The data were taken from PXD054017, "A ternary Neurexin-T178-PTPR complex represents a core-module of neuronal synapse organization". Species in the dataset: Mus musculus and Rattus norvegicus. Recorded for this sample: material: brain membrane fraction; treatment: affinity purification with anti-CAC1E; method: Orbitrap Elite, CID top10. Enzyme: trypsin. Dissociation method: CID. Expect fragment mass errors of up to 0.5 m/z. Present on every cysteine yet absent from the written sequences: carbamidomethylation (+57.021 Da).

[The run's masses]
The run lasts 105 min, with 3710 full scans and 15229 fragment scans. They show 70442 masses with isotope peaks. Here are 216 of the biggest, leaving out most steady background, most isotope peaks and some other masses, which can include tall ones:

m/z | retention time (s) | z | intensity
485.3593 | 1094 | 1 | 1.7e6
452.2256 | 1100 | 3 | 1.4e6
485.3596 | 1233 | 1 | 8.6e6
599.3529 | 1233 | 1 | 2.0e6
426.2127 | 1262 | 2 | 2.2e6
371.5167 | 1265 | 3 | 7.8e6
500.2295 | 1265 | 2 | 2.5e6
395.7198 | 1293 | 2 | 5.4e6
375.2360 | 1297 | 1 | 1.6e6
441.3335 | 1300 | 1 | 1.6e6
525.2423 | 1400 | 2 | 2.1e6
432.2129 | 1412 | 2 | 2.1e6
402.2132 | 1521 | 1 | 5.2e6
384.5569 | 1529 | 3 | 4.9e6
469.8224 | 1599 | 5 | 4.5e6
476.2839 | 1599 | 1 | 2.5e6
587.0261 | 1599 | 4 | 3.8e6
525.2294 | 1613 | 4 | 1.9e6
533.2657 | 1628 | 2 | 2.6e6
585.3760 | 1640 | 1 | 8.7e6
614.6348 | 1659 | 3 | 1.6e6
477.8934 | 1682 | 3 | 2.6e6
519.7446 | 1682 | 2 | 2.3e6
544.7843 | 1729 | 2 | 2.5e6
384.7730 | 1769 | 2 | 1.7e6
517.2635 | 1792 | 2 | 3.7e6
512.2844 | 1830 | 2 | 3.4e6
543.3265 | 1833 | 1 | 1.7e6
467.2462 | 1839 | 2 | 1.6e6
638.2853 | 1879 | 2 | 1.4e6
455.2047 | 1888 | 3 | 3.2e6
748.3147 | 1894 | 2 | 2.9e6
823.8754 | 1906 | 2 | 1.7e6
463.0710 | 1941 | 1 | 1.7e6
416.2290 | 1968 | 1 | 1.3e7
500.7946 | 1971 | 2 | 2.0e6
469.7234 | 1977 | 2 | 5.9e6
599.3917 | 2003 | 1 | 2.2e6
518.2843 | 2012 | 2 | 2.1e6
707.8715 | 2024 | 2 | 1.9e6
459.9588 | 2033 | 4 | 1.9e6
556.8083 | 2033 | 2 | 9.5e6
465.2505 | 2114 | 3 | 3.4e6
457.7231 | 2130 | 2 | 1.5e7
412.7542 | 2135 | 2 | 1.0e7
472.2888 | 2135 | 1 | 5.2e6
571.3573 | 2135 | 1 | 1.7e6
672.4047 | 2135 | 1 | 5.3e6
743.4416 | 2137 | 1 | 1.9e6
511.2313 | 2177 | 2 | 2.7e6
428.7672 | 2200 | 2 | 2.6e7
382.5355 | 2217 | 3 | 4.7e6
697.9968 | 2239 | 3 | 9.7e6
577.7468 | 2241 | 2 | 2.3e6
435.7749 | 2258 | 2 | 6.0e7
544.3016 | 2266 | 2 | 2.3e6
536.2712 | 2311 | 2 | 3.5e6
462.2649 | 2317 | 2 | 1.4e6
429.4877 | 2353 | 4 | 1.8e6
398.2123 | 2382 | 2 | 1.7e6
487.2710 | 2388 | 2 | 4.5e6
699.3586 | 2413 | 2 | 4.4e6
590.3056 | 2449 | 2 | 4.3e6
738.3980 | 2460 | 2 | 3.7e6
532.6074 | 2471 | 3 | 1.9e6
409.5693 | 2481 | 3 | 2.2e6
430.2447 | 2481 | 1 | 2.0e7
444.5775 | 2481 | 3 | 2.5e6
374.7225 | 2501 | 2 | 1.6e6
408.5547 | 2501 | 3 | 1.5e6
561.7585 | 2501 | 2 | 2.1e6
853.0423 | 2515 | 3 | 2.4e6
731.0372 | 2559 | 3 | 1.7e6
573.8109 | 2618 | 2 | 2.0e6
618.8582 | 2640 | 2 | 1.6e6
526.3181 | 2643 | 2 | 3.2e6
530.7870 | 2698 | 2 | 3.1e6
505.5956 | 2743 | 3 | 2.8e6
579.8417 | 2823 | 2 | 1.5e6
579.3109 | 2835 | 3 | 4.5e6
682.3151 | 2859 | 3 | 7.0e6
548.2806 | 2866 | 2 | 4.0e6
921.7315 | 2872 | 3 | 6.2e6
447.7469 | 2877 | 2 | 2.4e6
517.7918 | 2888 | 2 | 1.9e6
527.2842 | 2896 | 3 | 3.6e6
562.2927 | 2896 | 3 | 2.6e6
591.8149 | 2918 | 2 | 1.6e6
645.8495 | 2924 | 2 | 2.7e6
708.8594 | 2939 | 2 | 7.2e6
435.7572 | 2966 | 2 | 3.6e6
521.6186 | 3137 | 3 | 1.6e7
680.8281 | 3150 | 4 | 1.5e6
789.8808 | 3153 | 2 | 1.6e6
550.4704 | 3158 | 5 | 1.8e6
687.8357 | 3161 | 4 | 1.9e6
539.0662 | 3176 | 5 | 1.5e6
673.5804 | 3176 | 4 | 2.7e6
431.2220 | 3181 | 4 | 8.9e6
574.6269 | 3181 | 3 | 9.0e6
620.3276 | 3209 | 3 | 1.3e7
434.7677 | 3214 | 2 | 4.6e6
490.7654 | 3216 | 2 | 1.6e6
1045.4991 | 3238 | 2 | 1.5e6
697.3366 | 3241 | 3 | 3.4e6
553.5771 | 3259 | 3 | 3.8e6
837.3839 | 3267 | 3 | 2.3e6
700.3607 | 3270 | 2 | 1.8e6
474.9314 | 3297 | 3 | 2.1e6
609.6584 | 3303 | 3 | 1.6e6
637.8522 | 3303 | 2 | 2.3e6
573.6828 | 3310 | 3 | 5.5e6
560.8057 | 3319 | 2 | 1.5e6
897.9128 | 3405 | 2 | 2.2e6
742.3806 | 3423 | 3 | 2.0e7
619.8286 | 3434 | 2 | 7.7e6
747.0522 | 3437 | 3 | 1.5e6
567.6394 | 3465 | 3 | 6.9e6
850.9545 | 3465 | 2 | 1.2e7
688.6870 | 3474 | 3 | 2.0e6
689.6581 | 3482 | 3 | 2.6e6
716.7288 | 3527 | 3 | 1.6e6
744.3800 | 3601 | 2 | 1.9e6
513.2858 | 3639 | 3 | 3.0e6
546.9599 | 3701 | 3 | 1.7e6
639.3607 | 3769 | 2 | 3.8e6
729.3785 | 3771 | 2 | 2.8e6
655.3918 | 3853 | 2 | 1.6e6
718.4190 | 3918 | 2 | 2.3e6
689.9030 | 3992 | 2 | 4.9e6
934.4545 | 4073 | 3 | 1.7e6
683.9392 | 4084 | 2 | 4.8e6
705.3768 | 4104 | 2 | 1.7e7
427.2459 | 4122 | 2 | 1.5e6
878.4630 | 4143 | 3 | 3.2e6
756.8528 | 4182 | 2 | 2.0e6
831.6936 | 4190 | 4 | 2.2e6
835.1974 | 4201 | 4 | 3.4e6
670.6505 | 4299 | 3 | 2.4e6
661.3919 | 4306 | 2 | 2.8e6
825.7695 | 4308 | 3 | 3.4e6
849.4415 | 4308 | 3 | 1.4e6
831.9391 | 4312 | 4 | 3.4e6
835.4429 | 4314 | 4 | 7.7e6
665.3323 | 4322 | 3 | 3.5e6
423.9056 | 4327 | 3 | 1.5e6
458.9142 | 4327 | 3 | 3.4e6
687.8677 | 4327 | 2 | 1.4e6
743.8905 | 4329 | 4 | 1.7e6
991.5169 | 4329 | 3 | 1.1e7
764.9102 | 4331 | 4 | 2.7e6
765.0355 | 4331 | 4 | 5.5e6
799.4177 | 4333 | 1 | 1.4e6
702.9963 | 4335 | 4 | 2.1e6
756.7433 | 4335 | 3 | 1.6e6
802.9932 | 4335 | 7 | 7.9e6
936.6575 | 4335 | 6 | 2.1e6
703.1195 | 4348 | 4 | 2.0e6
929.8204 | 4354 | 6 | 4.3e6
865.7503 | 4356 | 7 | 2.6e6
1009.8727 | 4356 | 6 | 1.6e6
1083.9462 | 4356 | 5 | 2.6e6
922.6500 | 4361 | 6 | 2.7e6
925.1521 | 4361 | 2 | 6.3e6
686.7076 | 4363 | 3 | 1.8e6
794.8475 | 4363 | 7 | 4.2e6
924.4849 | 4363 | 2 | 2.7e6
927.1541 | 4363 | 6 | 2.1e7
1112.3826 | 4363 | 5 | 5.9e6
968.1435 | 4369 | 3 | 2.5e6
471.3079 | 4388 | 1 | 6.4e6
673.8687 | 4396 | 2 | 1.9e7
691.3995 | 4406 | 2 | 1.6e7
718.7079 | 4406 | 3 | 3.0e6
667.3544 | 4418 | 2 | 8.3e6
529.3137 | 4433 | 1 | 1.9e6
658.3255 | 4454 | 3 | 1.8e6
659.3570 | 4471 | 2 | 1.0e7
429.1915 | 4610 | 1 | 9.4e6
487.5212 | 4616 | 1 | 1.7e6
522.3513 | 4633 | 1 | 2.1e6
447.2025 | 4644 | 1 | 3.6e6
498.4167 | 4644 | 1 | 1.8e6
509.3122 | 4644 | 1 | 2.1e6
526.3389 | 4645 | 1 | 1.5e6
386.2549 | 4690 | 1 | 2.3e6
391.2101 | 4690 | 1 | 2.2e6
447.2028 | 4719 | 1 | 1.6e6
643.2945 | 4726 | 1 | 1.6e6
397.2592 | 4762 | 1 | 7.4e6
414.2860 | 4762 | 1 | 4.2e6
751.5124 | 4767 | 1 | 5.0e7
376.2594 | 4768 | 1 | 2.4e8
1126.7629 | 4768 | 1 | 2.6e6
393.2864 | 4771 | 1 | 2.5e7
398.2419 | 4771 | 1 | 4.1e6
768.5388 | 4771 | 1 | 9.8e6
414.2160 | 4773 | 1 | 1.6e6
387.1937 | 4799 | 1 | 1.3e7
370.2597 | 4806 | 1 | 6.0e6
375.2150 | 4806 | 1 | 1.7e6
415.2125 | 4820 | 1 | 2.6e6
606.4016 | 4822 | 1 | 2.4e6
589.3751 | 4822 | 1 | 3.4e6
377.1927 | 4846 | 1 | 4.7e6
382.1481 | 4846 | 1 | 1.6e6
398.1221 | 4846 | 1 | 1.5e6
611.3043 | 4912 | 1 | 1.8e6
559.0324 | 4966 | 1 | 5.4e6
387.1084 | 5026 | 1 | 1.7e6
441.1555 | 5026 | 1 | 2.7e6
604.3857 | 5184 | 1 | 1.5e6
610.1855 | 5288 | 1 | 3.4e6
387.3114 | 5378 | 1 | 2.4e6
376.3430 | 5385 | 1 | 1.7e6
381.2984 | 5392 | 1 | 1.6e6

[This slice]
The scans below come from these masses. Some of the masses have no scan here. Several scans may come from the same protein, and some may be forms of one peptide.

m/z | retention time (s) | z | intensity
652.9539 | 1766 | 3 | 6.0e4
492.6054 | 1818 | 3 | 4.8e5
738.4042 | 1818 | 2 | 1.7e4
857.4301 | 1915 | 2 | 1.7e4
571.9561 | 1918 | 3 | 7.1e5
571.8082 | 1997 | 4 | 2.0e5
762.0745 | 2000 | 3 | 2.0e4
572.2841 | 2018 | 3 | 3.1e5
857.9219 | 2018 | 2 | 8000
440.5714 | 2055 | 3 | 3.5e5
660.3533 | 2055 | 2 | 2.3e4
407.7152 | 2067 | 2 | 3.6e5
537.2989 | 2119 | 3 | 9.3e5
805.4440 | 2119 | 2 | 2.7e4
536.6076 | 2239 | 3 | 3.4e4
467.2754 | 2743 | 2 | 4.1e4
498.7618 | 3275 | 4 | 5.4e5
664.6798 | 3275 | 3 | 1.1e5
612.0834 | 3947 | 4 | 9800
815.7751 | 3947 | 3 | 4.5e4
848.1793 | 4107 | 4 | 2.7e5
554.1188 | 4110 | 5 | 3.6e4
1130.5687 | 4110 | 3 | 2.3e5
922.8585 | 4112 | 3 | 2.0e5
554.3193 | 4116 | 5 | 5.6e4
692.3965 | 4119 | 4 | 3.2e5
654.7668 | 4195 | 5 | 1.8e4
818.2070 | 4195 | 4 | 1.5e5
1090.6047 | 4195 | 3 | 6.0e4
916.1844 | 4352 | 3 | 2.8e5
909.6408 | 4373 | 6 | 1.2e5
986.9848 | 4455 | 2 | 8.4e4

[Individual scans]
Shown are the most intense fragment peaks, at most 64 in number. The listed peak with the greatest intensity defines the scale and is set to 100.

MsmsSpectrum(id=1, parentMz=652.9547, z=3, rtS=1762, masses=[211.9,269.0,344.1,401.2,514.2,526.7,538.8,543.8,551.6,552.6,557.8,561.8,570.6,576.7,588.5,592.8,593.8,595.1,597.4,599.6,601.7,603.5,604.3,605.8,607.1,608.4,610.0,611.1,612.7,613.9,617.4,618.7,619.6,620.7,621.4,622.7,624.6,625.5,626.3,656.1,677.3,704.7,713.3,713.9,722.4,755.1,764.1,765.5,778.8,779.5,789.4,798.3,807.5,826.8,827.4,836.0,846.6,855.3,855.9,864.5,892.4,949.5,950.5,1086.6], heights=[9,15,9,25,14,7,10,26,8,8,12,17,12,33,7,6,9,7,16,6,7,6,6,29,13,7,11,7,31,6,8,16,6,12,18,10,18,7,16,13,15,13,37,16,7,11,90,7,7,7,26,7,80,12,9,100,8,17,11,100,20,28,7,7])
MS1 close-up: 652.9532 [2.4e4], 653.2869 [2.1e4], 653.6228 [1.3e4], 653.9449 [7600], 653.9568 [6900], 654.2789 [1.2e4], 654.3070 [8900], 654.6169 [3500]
Matched peaks: 401.2 = y3 +PER; 677.3 = y5 +YI; 892.4 = y8 +GAS; 949.5 = y9 +G; 1086.6 = y10 +H; 543.8 = y10^2+; 612.7 = y11^2+ +H; 656.1 = y12^2+ +S; 713.3 = y13^2+ +D; 764.1 = y14^2+ +T; 807.5 = y15^2+ +S; 538.8 = y15^3+; 836.0 = y16^2+ +G; 557.8 = y16^3+; 864.5 = y17^2+ +G; 576.7 = y17^3+; 605.8 = y18^3+ +S; 624.6 = y19^3+ +G; 344.1 = b5; 561.8 = b13^2+; 597.4 = b14^2+ +A; 722.4 = b16^2+ +SY; 778.8 = b17^2+ +I; 827.4 = b18^2+ +P; 798.3 = y15-H2O^2+; 211.9 = b3-H2O; 269.0 = b4-H2O; 514.2 = y4 or b7-H2O; 950.5 = y9 isotope
Best hit: [Formyl]-GGSGGSTDSHHGGASYIPER
Certainty: 45%
Runners-up: GGS[Formyl]GGSTDSHHGGASYIPER 40%
Too few site-determining ions to place the modification firmly.

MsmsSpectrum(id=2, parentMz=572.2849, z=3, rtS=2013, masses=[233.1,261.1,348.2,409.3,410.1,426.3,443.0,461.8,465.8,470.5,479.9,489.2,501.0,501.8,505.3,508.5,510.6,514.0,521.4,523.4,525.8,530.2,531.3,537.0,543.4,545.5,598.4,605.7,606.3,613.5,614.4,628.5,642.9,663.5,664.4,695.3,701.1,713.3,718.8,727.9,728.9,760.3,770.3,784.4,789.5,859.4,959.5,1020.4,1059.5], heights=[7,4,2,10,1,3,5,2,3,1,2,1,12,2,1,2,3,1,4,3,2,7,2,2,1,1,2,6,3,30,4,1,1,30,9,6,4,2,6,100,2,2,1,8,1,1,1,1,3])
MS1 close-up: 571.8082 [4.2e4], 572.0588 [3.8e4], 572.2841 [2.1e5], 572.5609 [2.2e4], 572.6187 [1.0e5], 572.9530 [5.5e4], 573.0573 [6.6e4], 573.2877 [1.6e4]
Matched peaks: 501.0 = y5; 695.3 = y7 +PP; 348.2 = y7^2+; 426.3 = y8^2+ +R; 461.8 = y9^2+ +A; 605.7 = y11^2+ +CQ; 663.5 = y12^2+ +N[Deamidated]; 727.9 = y13^2+ +E; 784.4 = y14^2+ +L; 523.4 = y14^3+; 261.1 = b2 +FL; 510.6 = b8^2+; 718.8 = y13-H2O^2+; 233.1 = a2; 501.8 = y5 isotope
Best hit: FLEN[Deamidated]CQARPPPAGTR
Certainty: 95%

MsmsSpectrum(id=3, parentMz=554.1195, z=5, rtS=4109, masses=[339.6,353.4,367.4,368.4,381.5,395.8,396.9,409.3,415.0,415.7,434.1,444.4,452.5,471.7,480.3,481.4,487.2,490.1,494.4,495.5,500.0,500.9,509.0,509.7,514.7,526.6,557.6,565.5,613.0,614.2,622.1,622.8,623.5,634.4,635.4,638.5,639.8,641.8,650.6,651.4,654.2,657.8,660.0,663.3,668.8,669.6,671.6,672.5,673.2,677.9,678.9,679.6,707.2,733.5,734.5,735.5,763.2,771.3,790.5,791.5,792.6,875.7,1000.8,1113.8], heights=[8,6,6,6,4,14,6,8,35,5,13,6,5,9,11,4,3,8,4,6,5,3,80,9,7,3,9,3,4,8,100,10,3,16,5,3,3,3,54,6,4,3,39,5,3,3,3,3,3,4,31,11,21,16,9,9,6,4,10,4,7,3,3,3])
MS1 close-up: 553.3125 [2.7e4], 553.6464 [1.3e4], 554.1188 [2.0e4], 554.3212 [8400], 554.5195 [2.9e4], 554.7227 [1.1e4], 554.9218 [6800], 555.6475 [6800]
Matched peaks: 509.0 = y10^2+; 622.1 = y12^2+ +PE; 650.6 = y13^2+ +G; 707.2 = y14^2+ +L; 471.7 = y14^3+; 660.0 = y19^3+; 678.9 = y20^3+ +G; 409.3 = b4; 480.3 = b5 +A; 634.4 = b7 +PG; 733.5 = b8 +V; 790.5 = b9 +G; 395.8 = b9^2+; 1113.8 = b12 +PLL; 557.6 = b12^2+; 481.4 = b5 isotope; 635.4 = b7 isotope; 791.5 = b9 isotope
Best hit: LPPTAPGVGPLLLQLGPEPPTPHPGVSK
Certainty: 90%

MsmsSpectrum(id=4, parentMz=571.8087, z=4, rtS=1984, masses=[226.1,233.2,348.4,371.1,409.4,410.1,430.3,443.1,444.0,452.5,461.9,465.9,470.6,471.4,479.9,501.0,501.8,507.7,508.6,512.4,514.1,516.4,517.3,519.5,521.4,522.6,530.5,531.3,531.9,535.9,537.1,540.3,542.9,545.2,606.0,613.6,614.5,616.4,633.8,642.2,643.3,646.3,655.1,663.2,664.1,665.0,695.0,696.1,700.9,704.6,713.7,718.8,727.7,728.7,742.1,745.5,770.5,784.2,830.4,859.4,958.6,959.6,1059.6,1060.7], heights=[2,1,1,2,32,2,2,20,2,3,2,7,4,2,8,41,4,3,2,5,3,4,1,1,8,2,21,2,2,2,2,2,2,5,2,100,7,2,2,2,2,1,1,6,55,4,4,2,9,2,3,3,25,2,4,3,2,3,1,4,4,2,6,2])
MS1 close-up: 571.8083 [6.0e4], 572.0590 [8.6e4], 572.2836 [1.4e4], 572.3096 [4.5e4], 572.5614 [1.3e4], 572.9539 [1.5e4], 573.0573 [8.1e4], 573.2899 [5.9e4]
Matched peaks: 452.5 = y8^2+; 501.0 = y9^2+ +P; 613.6 = y11^2+ +PQ; 409.4 = y11^3+; 664.1 = y12^2+ +T; 443.1 = y12^3+; 713.7 = y13^2+ +V; 742.1 = y14^2+ +G; 700.9 = y20^3+; 745.5 = b7; 859.4 = b9 +GG; 430.3 = b9^2+; 958.6 = b10 +V; 479.9 = b10^2+; 1059.6 = b11 +T; 530.5 = b11^2+; 512.4 = b5-NH3; 521.4 = b11-H2O^2+; 959.6 = b10 isotope; 1060.7 = b11 isotope
Best hit: ALKESSEGGVTPQPPPRPPSPR
Certainty: 90%

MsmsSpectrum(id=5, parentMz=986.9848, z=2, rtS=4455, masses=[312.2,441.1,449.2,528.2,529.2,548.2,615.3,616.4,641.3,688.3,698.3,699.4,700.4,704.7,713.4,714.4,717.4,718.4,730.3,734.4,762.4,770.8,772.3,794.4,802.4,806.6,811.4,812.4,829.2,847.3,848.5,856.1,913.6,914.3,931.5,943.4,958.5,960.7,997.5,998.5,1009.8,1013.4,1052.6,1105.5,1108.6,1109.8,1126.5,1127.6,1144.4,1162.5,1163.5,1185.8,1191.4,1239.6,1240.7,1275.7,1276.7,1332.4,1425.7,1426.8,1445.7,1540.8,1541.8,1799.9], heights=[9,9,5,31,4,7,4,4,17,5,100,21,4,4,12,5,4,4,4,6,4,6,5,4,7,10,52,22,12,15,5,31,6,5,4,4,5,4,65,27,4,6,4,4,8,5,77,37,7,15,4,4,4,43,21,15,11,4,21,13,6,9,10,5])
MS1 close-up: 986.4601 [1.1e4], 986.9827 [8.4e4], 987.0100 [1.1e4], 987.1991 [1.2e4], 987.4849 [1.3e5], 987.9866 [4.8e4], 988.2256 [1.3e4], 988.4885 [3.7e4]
Matched peaks: 312.2 = y2 +HR; 441.1 = y3 +E; 528.2 = y4 +S; 641.3 = y5 +L; 698.3 = y6 +G; 811.4 = y7 +L; 997.5 = y8 +W; 1126.5 = y9 +E; 1239.6 = y10 +L; 1425.7 = y11 +W; 713.4 = y11^2+; 1540.8 = y12 +D; 806.6 = y13^2+ +A; 856.1 = y14^2+ +V; 913.6 = y15^2+ +D; 548.2 = b5; 734.4 = b6 +W; 847.3 = b7 +L; 1162.5 = b9 +EW; 1275.7 = b10 +L; 1445.7 = b12 +GL; 794.4 = y7-NH3; 1108.6 = y9-H2O; 958.5 = b8-H2O; 1144.4 = b9-H2O; 529.2 = y4 isotope; 699.4 = y6 isotope; 812.4 = y7 isotope; 848.5 = b7 isotope; 998.5 = y8 isotope; 1109.8 = y9-H2O isotope; 1127.6 = y9 isotope; 1163.5 = b9 isotope; 1240.7 = y10 isotope; 1276.7 = b10 isotope; 1426.8 = y11 isotope; 1541.8 = y12 isotope
Best hit: FDVADWLEWLGLSEHR
Certainty: 99%

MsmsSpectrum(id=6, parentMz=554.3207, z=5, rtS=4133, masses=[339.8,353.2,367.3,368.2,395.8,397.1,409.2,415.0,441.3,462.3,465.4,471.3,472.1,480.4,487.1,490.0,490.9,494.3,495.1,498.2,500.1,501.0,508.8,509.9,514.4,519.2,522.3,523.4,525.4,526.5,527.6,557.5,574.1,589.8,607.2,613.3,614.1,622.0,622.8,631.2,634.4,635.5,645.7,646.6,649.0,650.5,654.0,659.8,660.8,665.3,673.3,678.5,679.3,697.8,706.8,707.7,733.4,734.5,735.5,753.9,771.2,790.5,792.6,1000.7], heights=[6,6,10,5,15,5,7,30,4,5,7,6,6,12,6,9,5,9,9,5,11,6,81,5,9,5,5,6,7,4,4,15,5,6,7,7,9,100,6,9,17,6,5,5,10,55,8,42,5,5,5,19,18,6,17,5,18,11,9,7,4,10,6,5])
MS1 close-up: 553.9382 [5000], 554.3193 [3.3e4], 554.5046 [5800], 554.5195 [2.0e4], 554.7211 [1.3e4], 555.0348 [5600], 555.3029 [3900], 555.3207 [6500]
Matched peaks: 508.8 = y10^2+; 622.0 = y12^2+ +PE; 650.5 = y13^2+ +G; 706.8 = y14^2+ +L; 514.4 = y15^3+ +Q; 659.8 = y19^3+; 409.2 = b4; 480.4 = b5 +A; 634.4 = b7 +PG; 733.4 = b8 +V; 367.3 = b8^2+; 790.5 = b9 +G; 395.8 = b9^2+; 1000.7 = b11 +PL; 557.5 = b12^2+ +L; 614.1 = b13^2+ +L; 635.5 = b7 isotope
Best hit: LPPTAPGVGPLLLQLGPEPPTPHPGVSK at M+1
Certainty: 90%

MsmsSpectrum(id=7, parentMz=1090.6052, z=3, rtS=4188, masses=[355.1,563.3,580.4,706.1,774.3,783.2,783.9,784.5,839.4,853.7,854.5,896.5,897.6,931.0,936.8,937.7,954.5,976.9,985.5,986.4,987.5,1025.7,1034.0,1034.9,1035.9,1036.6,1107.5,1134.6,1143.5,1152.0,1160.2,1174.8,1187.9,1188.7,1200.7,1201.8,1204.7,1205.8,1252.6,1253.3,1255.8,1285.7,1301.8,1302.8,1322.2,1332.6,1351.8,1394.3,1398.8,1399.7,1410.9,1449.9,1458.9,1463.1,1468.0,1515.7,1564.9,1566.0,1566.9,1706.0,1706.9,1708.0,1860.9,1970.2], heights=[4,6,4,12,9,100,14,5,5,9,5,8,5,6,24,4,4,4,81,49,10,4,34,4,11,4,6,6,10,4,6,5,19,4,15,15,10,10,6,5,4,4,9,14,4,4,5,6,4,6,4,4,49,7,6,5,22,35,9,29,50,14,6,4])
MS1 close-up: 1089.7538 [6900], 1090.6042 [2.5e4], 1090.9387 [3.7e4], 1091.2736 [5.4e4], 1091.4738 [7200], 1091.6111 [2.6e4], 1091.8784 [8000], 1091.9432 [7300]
Matched peaks: 1200.7 = y12; 1410.9 = y14 +PL; 706.1 = y14^2+; 1564.9 = y16 +PG; 783.2 = y16^2+; 839.4 = y17^2+ +L; 936.8 = y19^2+ +PP; 1034.0 = y21^2+ +PP; 1187.9 = y25^2+; 896.5 = b7; 1107.5 = b10 +GPG; 1204.7 = b11 +P; 1301.8 = b12 +P; 1398.8 = b13 +P; 1706.0 = b16 +PPL; 853.7 = b16^2+; 1035.9 = b20^2+; 1143.5 = b22^2+ +SQ; 1255.8 = b24^2+ +PQ; 774.3 = y16-H2O^2+ or y16-NH3^2+; 985.5 = y10 or y20^2+; 897.6 = b7 isotope; 1201.8 = y12 isotope
Best hit: KLLPWEEGPGPPPPPLPGPLSQPQASALATVK
Certainty: 90%

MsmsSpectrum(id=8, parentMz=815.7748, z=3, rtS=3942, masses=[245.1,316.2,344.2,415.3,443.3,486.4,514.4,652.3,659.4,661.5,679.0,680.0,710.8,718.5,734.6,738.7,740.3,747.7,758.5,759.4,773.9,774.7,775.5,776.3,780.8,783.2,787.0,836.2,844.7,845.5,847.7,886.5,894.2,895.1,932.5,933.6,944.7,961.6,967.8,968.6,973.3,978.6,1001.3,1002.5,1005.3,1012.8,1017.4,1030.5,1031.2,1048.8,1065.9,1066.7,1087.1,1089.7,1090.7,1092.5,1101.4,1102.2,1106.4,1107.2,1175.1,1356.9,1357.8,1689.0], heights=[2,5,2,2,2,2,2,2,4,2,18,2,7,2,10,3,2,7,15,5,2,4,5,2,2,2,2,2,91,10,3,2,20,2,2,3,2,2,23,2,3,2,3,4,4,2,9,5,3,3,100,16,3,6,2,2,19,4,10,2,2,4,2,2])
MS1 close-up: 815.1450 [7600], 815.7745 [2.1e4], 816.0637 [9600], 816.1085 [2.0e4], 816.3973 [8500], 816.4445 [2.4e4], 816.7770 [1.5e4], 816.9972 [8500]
Matched peaks: 661.5 = y7; 718.5 = y8 +G; 775.5 = y9 +G; 1002.5 = y12 +GGL; 747.7 = y17^2+; 844.7 = y19^2+ +PP; 894.2 = y20^2+ +V; 967.8 = y21^2+ +F; 1017.4 = y22^2+ +V; 1065.9 = y23^2+ +P; 1101.4 = y24^2+ +A; 734.6 = y24^3+; 659.4 = b6; 758.5 = b7 +V; 787.0 = y18-H2O^2+; 679.0 = y16^2+ or b13^2+; 759.4 = b7 isotope; 776.3 = y9 isotope
Best hit: PFAPVFVPPHPGISGGLGGALSGASR
Certainty: 99%

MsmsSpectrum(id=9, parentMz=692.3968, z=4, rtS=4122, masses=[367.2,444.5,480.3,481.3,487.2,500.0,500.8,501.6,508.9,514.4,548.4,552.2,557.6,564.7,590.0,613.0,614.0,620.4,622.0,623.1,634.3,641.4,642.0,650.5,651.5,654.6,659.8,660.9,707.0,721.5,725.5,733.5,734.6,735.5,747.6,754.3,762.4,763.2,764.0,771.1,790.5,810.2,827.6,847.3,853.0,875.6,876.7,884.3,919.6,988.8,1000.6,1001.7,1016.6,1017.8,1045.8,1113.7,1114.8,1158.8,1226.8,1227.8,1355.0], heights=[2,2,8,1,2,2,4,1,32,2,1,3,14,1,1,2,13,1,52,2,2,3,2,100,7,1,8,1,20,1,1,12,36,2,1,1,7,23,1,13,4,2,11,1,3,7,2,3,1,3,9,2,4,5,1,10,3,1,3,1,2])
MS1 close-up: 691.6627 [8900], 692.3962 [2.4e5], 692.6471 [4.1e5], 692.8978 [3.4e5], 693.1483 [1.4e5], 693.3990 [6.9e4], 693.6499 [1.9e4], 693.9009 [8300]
The same neutral mass as scan 3, in a different charge state and at about the same time. Recurring here: that scan's b9, b12, b12^2+, y10^2+, y12^2+, y13^2+, y14^2+ and y19^3+.
Matched peaks: 1016.6 = y10; 508.9 = y10^2+; 622.0 = y12^2+ +PE; 650.5 = y13^2+ +G; 707.0 = y14^2+ +L; 771.1 = y15^2+ +Q; 514.4 = y15^3+; 827.6 = y16^2+ +L; 552.2 = y16^3+; 884.3 = y17^2+ +L; 659.8 = y19^3+ +PL; 1017.8 = y20^2+ +G; 853.0 = y26^3+; 480.3 = b5; 733.5 = b8 +PGV; 790.5 = b9 +G; 1000.6 = b11 +PL; 500.8 = b11^2+; 1113.7 = b12 +L; 557.6 = b12^2+; 1226.8 = b13 +L; 614.0 = b13^2+; 1355.0 = b14 +Q; 734.6 = b15^2+ +L; 763.2 = b16^2+ or y23^3+; 481.3 = b5 isotope; 1001.7 = b11 isotope; 1114.8 = b12 isotope; 1227.8 = b13 isotope
Best hit: LPPTAPGVGPLLLQLGPEPPTPHPGVSK
Certainty: 99%

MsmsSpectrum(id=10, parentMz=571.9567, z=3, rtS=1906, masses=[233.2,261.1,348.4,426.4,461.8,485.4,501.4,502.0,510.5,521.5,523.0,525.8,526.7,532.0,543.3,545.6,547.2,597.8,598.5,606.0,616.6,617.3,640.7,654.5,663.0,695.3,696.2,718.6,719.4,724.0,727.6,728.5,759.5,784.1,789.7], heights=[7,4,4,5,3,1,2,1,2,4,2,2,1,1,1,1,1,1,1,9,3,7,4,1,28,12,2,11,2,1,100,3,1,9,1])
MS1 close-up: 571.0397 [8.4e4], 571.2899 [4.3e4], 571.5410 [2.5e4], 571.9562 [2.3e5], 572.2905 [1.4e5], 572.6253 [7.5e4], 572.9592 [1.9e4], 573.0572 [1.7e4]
Relative to scan 2, the neutral mass is about 0.98 Da lighter. The peaks in common include that scan's y7, y7^2+, y8^2+, y9^2+, y11^2+, y12^2+, y13^2+ and y14^2+.
Matched peaks: 695.3 = y7; 348.4 = y7^2+; 426.4 = y8^2+ +R; 461.8 = y9^2+ +A; 606.0 = y11^2+ +CQ; 663.0 = y12^2+ +N; 727.6 = y13^2+ +E; 784.1 = y14^2+ +L; 261.1 = b2 +FL; 510.5 = b8^2+; 233.2 = a2; 718.6 = y13-H2O^2+ or y13-NH3^2+; 696.2 = y7 isotope
Best hit: FLENCQARPPPAGTR
Certainty: 99%

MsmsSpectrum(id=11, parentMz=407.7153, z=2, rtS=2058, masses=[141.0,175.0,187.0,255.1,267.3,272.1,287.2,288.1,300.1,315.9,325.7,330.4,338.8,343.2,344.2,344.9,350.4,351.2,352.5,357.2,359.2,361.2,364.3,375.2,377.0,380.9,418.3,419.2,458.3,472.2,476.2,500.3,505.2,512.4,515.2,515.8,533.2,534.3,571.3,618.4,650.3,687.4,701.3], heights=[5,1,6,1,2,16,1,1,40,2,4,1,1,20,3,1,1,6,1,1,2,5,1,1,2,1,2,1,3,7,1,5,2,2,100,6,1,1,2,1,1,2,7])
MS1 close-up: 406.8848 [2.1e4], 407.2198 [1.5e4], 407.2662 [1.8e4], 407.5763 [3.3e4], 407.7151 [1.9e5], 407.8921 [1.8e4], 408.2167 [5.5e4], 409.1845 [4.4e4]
Matched peaks: 343.2 = y3 +PAR; 458.3 = y4 +D; 515.2 = y5 +G; 701.3 = y6 +W; 351.2 = y6^2+; 300.1 = b2 +LW; 472.2 = b4 +GD; 272.1 = a2
Best hit: LWGDPAR
Certainty: 95%

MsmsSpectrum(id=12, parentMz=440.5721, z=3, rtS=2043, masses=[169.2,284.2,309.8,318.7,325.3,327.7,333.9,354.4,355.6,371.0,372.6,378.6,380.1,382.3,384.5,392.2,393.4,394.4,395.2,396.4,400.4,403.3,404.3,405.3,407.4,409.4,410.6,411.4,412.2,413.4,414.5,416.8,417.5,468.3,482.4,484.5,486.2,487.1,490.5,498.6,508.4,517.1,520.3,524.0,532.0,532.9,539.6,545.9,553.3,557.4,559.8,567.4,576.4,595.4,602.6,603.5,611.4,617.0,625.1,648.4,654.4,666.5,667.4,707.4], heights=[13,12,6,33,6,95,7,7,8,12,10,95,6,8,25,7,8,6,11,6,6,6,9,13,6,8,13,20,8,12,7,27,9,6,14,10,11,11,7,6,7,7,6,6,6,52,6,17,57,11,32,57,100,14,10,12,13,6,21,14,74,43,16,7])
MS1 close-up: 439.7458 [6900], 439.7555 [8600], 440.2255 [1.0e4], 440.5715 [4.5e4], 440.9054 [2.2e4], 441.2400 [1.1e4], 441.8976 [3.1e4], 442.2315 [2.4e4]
Matched peaks: 284.2 = y2 +HK; 486.2 = y4 +SD; 557.4 = y5 +A; 654.4 = y6 +P; 327.7 = y6^2+; 484.5 = y9^2+ +SLL; 532.9 = y10^2+ +P; 576.4 = y11^2+ +S; 625.1 = y12^2+ +P; 169.2 = b2 +AP; 553.3 = b6; 666.5 = b7 +L; 333.9 = b7^2+; 382.3 = b8^2+ +P; 468.3 = y4-H2O; 648.4 = b7-H2O; 384.5 = y7^2+ or y11^3+; 667.4 = b7 isotope
Best hit: APSPSLLPASDHK
Certainty: 99%

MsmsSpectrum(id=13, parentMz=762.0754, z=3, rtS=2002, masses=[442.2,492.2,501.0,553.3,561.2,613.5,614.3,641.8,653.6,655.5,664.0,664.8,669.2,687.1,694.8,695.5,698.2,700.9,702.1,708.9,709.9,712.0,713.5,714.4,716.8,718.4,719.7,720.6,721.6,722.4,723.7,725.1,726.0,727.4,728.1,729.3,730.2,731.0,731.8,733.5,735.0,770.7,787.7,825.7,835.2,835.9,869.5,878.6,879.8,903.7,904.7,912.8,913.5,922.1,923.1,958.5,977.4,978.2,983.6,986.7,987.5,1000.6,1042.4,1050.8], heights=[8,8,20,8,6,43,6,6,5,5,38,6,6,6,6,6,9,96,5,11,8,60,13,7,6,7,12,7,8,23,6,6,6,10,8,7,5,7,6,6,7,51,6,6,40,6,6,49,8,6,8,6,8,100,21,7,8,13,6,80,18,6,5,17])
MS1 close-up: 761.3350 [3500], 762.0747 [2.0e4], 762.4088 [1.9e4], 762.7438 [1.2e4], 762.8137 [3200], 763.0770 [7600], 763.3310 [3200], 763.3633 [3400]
Same neutral mass as scan 4, at another charge and at about the same time. Shared peaks include scan 4's b10, y9^2+, y11^2+, y12^2+, y13^2+ and y20^3+.
Matched peaks: 553.3 = y5; 1000.6 = y9; 501.0 = y9^2+; 613.5 = y11^2+ +PQ; 664.0 = y12^2+ +T; 713.5 = y13^2+ +V; 770.7 = y15^2+ +GG; 835.2 = y16^2+ +E; 878.6 = y17^2+ +S; 922.1 = y18^2+ +S; 986.7 = y19^2+ +E; 1050.8 = y20^2+ +K; 700.9 = y20^3+; 442.2 = b4; 958.5 = b10; 727.4 = b7-H2O
Best hit: ALKESSEGGVTPQPPPRPPSPR
Certainty: 99%

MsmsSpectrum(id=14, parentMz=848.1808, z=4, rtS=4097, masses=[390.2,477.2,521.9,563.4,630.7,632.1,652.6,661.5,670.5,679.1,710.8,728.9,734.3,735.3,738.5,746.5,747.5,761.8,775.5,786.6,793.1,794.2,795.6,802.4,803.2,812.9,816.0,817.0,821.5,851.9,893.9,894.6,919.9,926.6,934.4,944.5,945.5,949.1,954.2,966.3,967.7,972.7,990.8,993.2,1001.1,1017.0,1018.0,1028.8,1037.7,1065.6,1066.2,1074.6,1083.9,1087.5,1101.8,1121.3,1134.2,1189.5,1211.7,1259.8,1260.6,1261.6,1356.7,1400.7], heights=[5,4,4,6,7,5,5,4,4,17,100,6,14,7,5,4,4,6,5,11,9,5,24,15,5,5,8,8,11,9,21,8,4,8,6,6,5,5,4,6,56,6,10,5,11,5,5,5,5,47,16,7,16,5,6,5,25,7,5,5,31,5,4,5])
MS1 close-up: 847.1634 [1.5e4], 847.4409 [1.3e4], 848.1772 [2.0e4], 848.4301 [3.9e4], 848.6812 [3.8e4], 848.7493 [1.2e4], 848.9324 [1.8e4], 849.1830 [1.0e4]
Compared with scan 8, this peptide measures about 944.39 Da heavier. Recurring here: scan 8's y7, y9, y17^2+, y20^2+, y21^2+ and y23^2+.
Matched peaks: 390.2 = y4; 477.2 = y5 +S; 661.5 = y7 +AL; 775.5 = y9 +GG; 1259.8 = y15; 1356.7 = y16 +P; 679.1 = y16^2+; 747.5 = y17^2+ +H; 893.9 = y20^2+ +VPP; 967.7 = y21^2+ +F; 1065.6 = y23^2+ +PV; 710.8 = y23^3+; 816.0 = y26^3+ +PFA; 1189.5 = b14; 1260.6 = b15 +A; 851.9 = b19^2+; 949.1 = b21^2+ +PP; 1066.2 = b23^2+ +HP; 1400.7 = b32^2+; 802.4 = a11 or b18^2+; 1261.6 = b15 isotope
Best hit: SSPTGGAGGSADPFAPVFVPPHPGISGGLGGALSGASR
Certainty: 90%

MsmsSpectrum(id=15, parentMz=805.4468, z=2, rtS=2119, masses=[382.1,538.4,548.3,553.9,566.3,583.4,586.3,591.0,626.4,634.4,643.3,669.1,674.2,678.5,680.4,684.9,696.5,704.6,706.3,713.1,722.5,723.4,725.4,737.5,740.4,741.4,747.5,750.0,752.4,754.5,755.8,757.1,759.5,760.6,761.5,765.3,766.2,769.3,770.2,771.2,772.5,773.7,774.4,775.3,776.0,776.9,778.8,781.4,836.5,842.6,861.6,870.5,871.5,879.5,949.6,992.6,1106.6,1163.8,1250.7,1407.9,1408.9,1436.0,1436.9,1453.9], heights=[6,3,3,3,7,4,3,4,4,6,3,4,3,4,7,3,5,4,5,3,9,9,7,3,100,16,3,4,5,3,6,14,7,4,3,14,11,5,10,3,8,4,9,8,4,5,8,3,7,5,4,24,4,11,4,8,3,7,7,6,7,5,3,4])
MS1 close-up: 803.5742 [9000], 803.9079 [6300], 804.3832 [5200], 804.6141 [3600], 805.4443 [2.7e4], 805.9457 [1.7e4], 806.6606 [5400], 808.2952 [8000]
Matched peaks: 586.3 = y6; 643.3 = y7 +G; 740.4 = y8 +P; 591.0 = y12^2+; 634.4 = y13^2+ +S; 684.9 = y14^2+ +T; 770.2 = y16^2+ +LG; 870.5 = b9; 1436.0 = b16; 626.4 = y7-NH3; 722.5 = y8-H2O; 723.4 = y8-NH3; 879.5 = y9-NH3; 992.6 = y10-NH3; 1106.6 = y11-NH3; 1250.7 = y13-NH3; 949.6 = b10-H2O; 741.4 = y8 isotope; 871.5 = b9 isotope; 1436.9 = b16 isotope
Best hit: ALGTSGNLRPGPSGGLR
Certainty: 99%

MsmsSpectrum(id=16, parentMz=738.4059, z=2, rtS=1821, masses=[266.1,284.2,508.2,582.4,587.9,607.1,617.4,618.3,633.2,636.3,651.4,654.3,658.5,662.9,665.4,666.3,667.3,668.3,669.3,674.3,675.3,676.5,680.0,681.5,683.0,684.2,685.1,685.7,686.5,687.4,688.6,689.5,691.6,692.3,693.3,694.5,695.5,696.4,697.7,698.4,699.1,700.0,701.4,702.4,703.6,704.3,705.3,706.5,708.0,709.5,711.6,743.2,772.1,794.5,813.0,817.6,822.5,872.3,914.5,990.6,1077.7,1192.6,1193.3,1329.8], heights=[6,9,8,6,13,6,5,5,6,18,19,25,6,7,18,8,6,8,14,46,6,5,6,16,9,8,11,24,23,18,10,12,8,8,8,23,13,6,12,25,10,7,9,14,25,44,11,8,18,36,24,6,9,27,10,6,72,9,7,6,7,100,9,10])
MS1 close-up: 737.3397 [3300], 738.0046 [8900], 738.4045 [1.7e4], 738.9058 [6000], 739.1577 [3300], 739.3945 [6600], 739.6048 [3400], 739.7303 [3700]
Compared with scan 12, the neutral mass is about 156.10 Da heavier. The peaks in common include scan 12's y2 and y6. Moved by the same mass: scan 12's b6 to 709.5 (b7 here), b7 to 822.5 (b8 here).
Matched peaks: 284.2 = y2 +HK; 654.3 = y6; 709.5 = b7; 822.5 = b8 +L; 990.6 = b10 +PA; 1077.7 = b11 +S; 1192.6 = b12 +D; 1329.8 = b13 +H; 665.4 = b13^2+; 266.1 = y2-H2O; 636.3 = y6-H2O; 794.5 = a8
Best hit: RAPSPSLLPASDHK
Certainty: 90%

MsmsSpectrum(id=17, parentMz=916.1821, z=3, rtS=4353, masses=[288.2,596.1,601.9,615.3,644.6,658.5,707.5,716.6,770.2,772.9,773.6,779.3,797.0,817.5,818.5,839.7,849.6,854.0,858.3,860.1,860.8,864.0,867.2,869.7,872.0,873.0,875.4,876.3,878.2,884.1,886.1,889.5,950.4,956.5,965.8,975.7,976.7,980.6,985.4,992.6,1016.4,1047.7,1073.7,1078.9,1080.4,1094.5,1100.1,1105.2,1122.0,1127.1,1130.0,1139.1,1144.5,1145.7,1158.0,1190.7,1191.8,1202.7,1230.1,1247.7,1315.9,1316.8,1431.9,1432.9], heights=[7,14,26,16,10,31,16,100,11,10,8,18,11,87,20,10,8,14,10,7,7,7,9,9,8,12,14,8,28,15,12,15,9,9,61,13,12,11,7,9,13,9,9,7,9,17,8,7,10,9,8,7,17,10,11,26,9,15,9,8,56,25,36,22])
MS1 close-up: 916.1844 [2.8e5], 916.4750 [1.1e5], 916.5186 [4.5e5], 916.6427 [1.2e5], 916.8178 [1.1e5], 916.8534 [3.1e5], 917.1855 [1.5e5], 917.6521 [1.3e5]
Matched peaks: 288.2 = y2 +IR; 817.5 = y7; 980.6 = y8 +Y; 1190.7 = y10 +PL; 596.1 = y10^2+; 1247.7 = y11 +G; 1431.9 = y13 +PS; 716.6 = y13^2+; 772.9 = y14^2+ +L; 878.2 = y16^2+ +PI; 992.6 = b10; 1202.7 = b12 +PI; 601.9 = b12^2+; 1315.9 = b13 +L; 658.5 = b13^2+; 779.3 = b16^2+ +PSG; 884.1 = b18^2+ +PL; 965.8 = b19^2+ +Y; 1230.1 = b24^2+; 1139.1 = y21-H2O^2+; 770.2 = b16-H2O^2+; 818.5 = y7 isotope; 1191.8 = y10 isotope; 1432.9 = y13 isotope
Best hit: VSPAPRPSSLPILPSGPLYPGLFDIR
Certainty: 45%
Runners-up: VSPAPRPSSLPILPSGPIYPGLFDIR 45%
Mass alone cannot separate the I and L versions.

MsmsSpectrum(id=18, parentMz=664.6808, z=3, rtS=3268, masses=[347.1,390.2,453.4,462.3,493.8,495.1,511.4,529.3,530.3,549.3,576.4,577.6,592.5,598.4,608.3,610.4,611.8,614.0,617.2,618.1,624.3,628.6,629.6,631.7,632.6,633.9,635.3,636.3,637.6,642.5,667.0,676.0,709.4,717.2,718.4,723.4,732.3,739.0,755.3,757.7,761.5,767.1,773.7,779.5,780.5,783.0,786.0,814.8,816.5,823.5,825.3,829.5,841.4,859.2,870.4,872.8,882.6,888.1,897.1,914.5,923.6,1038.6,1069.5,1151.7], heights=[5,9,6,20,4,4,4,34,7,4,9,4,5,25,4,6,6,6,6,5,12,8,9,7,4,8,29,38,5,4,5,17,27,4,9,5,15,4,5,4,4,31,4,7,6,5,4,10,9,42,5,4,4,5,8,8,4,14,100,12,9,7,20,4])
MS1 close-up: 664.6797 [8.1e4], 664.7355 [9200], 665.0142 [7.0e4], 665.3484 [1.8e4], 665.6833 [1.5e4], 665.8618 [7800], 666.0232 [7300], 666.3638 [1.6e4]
Matched peaks: 529.3 = y5; 642.5 = y6 +L; 779.5 = y7 +H; 390.2 = y7^2+; 462.3 = y9^2+ +GS; 1038.6 = y10 +D; 1151.7 = y11 +I; 576.4 = y11^2+; 709.4 = y13^2+ +HE; 767.1 = y14^2+ +D; 823.5 = y15^2+ +L; 897.1 = y16^2+ +F; 841.4 = b7; 1069.5 = b9 +ID; 676.0 = b12^2+ +GSH; 732.3 = b13^2+ +L; 816.5 = b15^2+ +PA; 872.8 = b16^2+ +L; 624.3 = y6-H2O; 761.5 = y7-H2O; 888.1 = y16-H2O^2+; 914.5 = b17-H2O^2+; 598.4 = b11-H2O^2+ or y16^3+; 923.6 = y9 or b17^2+; 530.3 = y5 isotope
Best hit: AQFLDHEIDGSHLPALTK
Certainty: 99%

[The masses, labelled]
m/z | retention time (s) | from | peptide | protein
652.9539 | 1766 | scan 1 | [Formyl]-GGSGGSTDSHHGGASYIPER (site uncertain) | Shank1
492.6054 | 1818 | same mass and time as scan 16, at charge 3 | RAPSPSLLPASDHK | Shank1
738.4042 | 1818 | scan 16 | RAPSPSLLPASDHK | Shank1
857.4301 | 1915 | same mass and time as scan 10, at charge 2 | FLENCQARPPPAGTR | Shank1
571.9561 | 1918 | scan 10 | FLENCQARPPPAGTR | Shank1
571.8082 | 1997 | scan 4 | ALKESSEGGVTPQPPPRPPSPR | Shank1
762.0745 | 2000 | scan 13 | ALKESSEGGVTPQPPPRPPSPR | Shank1
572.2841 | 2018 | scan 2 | FLEN[Deamidated]CQARPPPAGTR | Shank1
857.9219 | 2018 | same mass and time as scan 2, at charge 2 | FLEN[Deamidated]CQARPPPAGTR | Shank1
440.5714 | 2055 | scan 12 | APSPSLLPASDHK | Shank1
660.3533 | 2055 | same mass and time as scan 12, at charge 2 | APSPSLLPASDHK | Shank1
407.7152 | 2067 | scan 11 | LWGDPAR | Shank1
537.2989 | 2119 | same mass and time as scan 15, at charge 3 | ALGTSGNLRPGPSGGLR | Shank1
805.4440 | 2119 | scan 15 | ALGTSGNLRPGPSGGLR | Shank1
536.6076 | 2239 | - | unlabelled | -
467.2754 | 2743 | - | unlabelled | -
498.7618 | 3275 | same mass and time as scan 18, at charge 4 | AQFLDHEIDGSHLPALTK | Shank1
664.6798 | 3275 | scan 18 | AQFLDHEIDGSHLPALTK | Shank1
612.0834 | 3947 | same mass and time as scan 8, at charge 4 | PFAPVFVPPHPGISGGLGGALSGASR | Shank1
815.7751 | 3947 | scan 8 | PFAPVFVPPHPGISGGLGGALSGASR | Shank1
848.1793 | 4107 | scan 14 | SSPTGGAGGSADPFAPVFVPPHPGISGGLGGALSGASR | Shank1
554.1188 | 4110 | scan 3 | LPPTAPGVGPLLLQLGPEPPTPHPGVSK | Shank1
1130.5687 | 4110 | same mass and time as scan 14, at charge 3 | SSPTGGAGGSADPFAPVFVPPHPGISGGLGGALSGASR | Shank1
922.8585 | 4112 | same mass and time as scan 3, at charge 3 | LPPTAPGVGPLLLQLGPEPPTPHPGVSK | Shank1
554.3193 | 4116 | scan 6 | LPPTAPGVGPLLLQLGPEPPTPHPGVSK at M+1 | Shank1
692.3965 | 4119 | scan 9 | LPPTAPGVGPLLLQLGPEPPTPHPGVSK | Shank1
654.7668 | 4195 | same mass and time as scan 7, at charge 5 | KLLPWEEGPGPPPPPLPGPLSQPQASALATVK | Shank1
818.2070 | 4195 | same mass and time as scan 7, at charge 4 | KLLPWEEGPGPPPPPLPGPLSQPQASALATVK | Shank1
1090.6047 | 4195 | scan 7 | KLLPWEEGPGPPPPPLPGPLSQPQASALATVK | Shank1
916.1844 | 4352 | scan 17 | VSPAPRPSSLPILPSGPLYPGLFDIR (I or L uncertain) | Shank1
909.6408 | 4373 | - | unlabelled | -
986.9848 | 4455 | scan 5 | FDVADWLEWLGLSEHR | Shank1

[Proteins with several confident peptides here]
- Scans 1, 2, 3, 4, 5, 6, 7, 8, 9, 10, 11, 12, 13, 14, 15, 16, 17 and 18: 14 peptides of SH3 and multiple ankyrin repeat domains protein 1 (Shank1, D3YZU1, Mus musculus). These scans cover residues 1367-1388, 1417-1423, 1454-1481, 1500-1514, 1767-1783, 1842-1873, 1902-1921, 2003-2080 and 2107-2140 of its 2167 residues.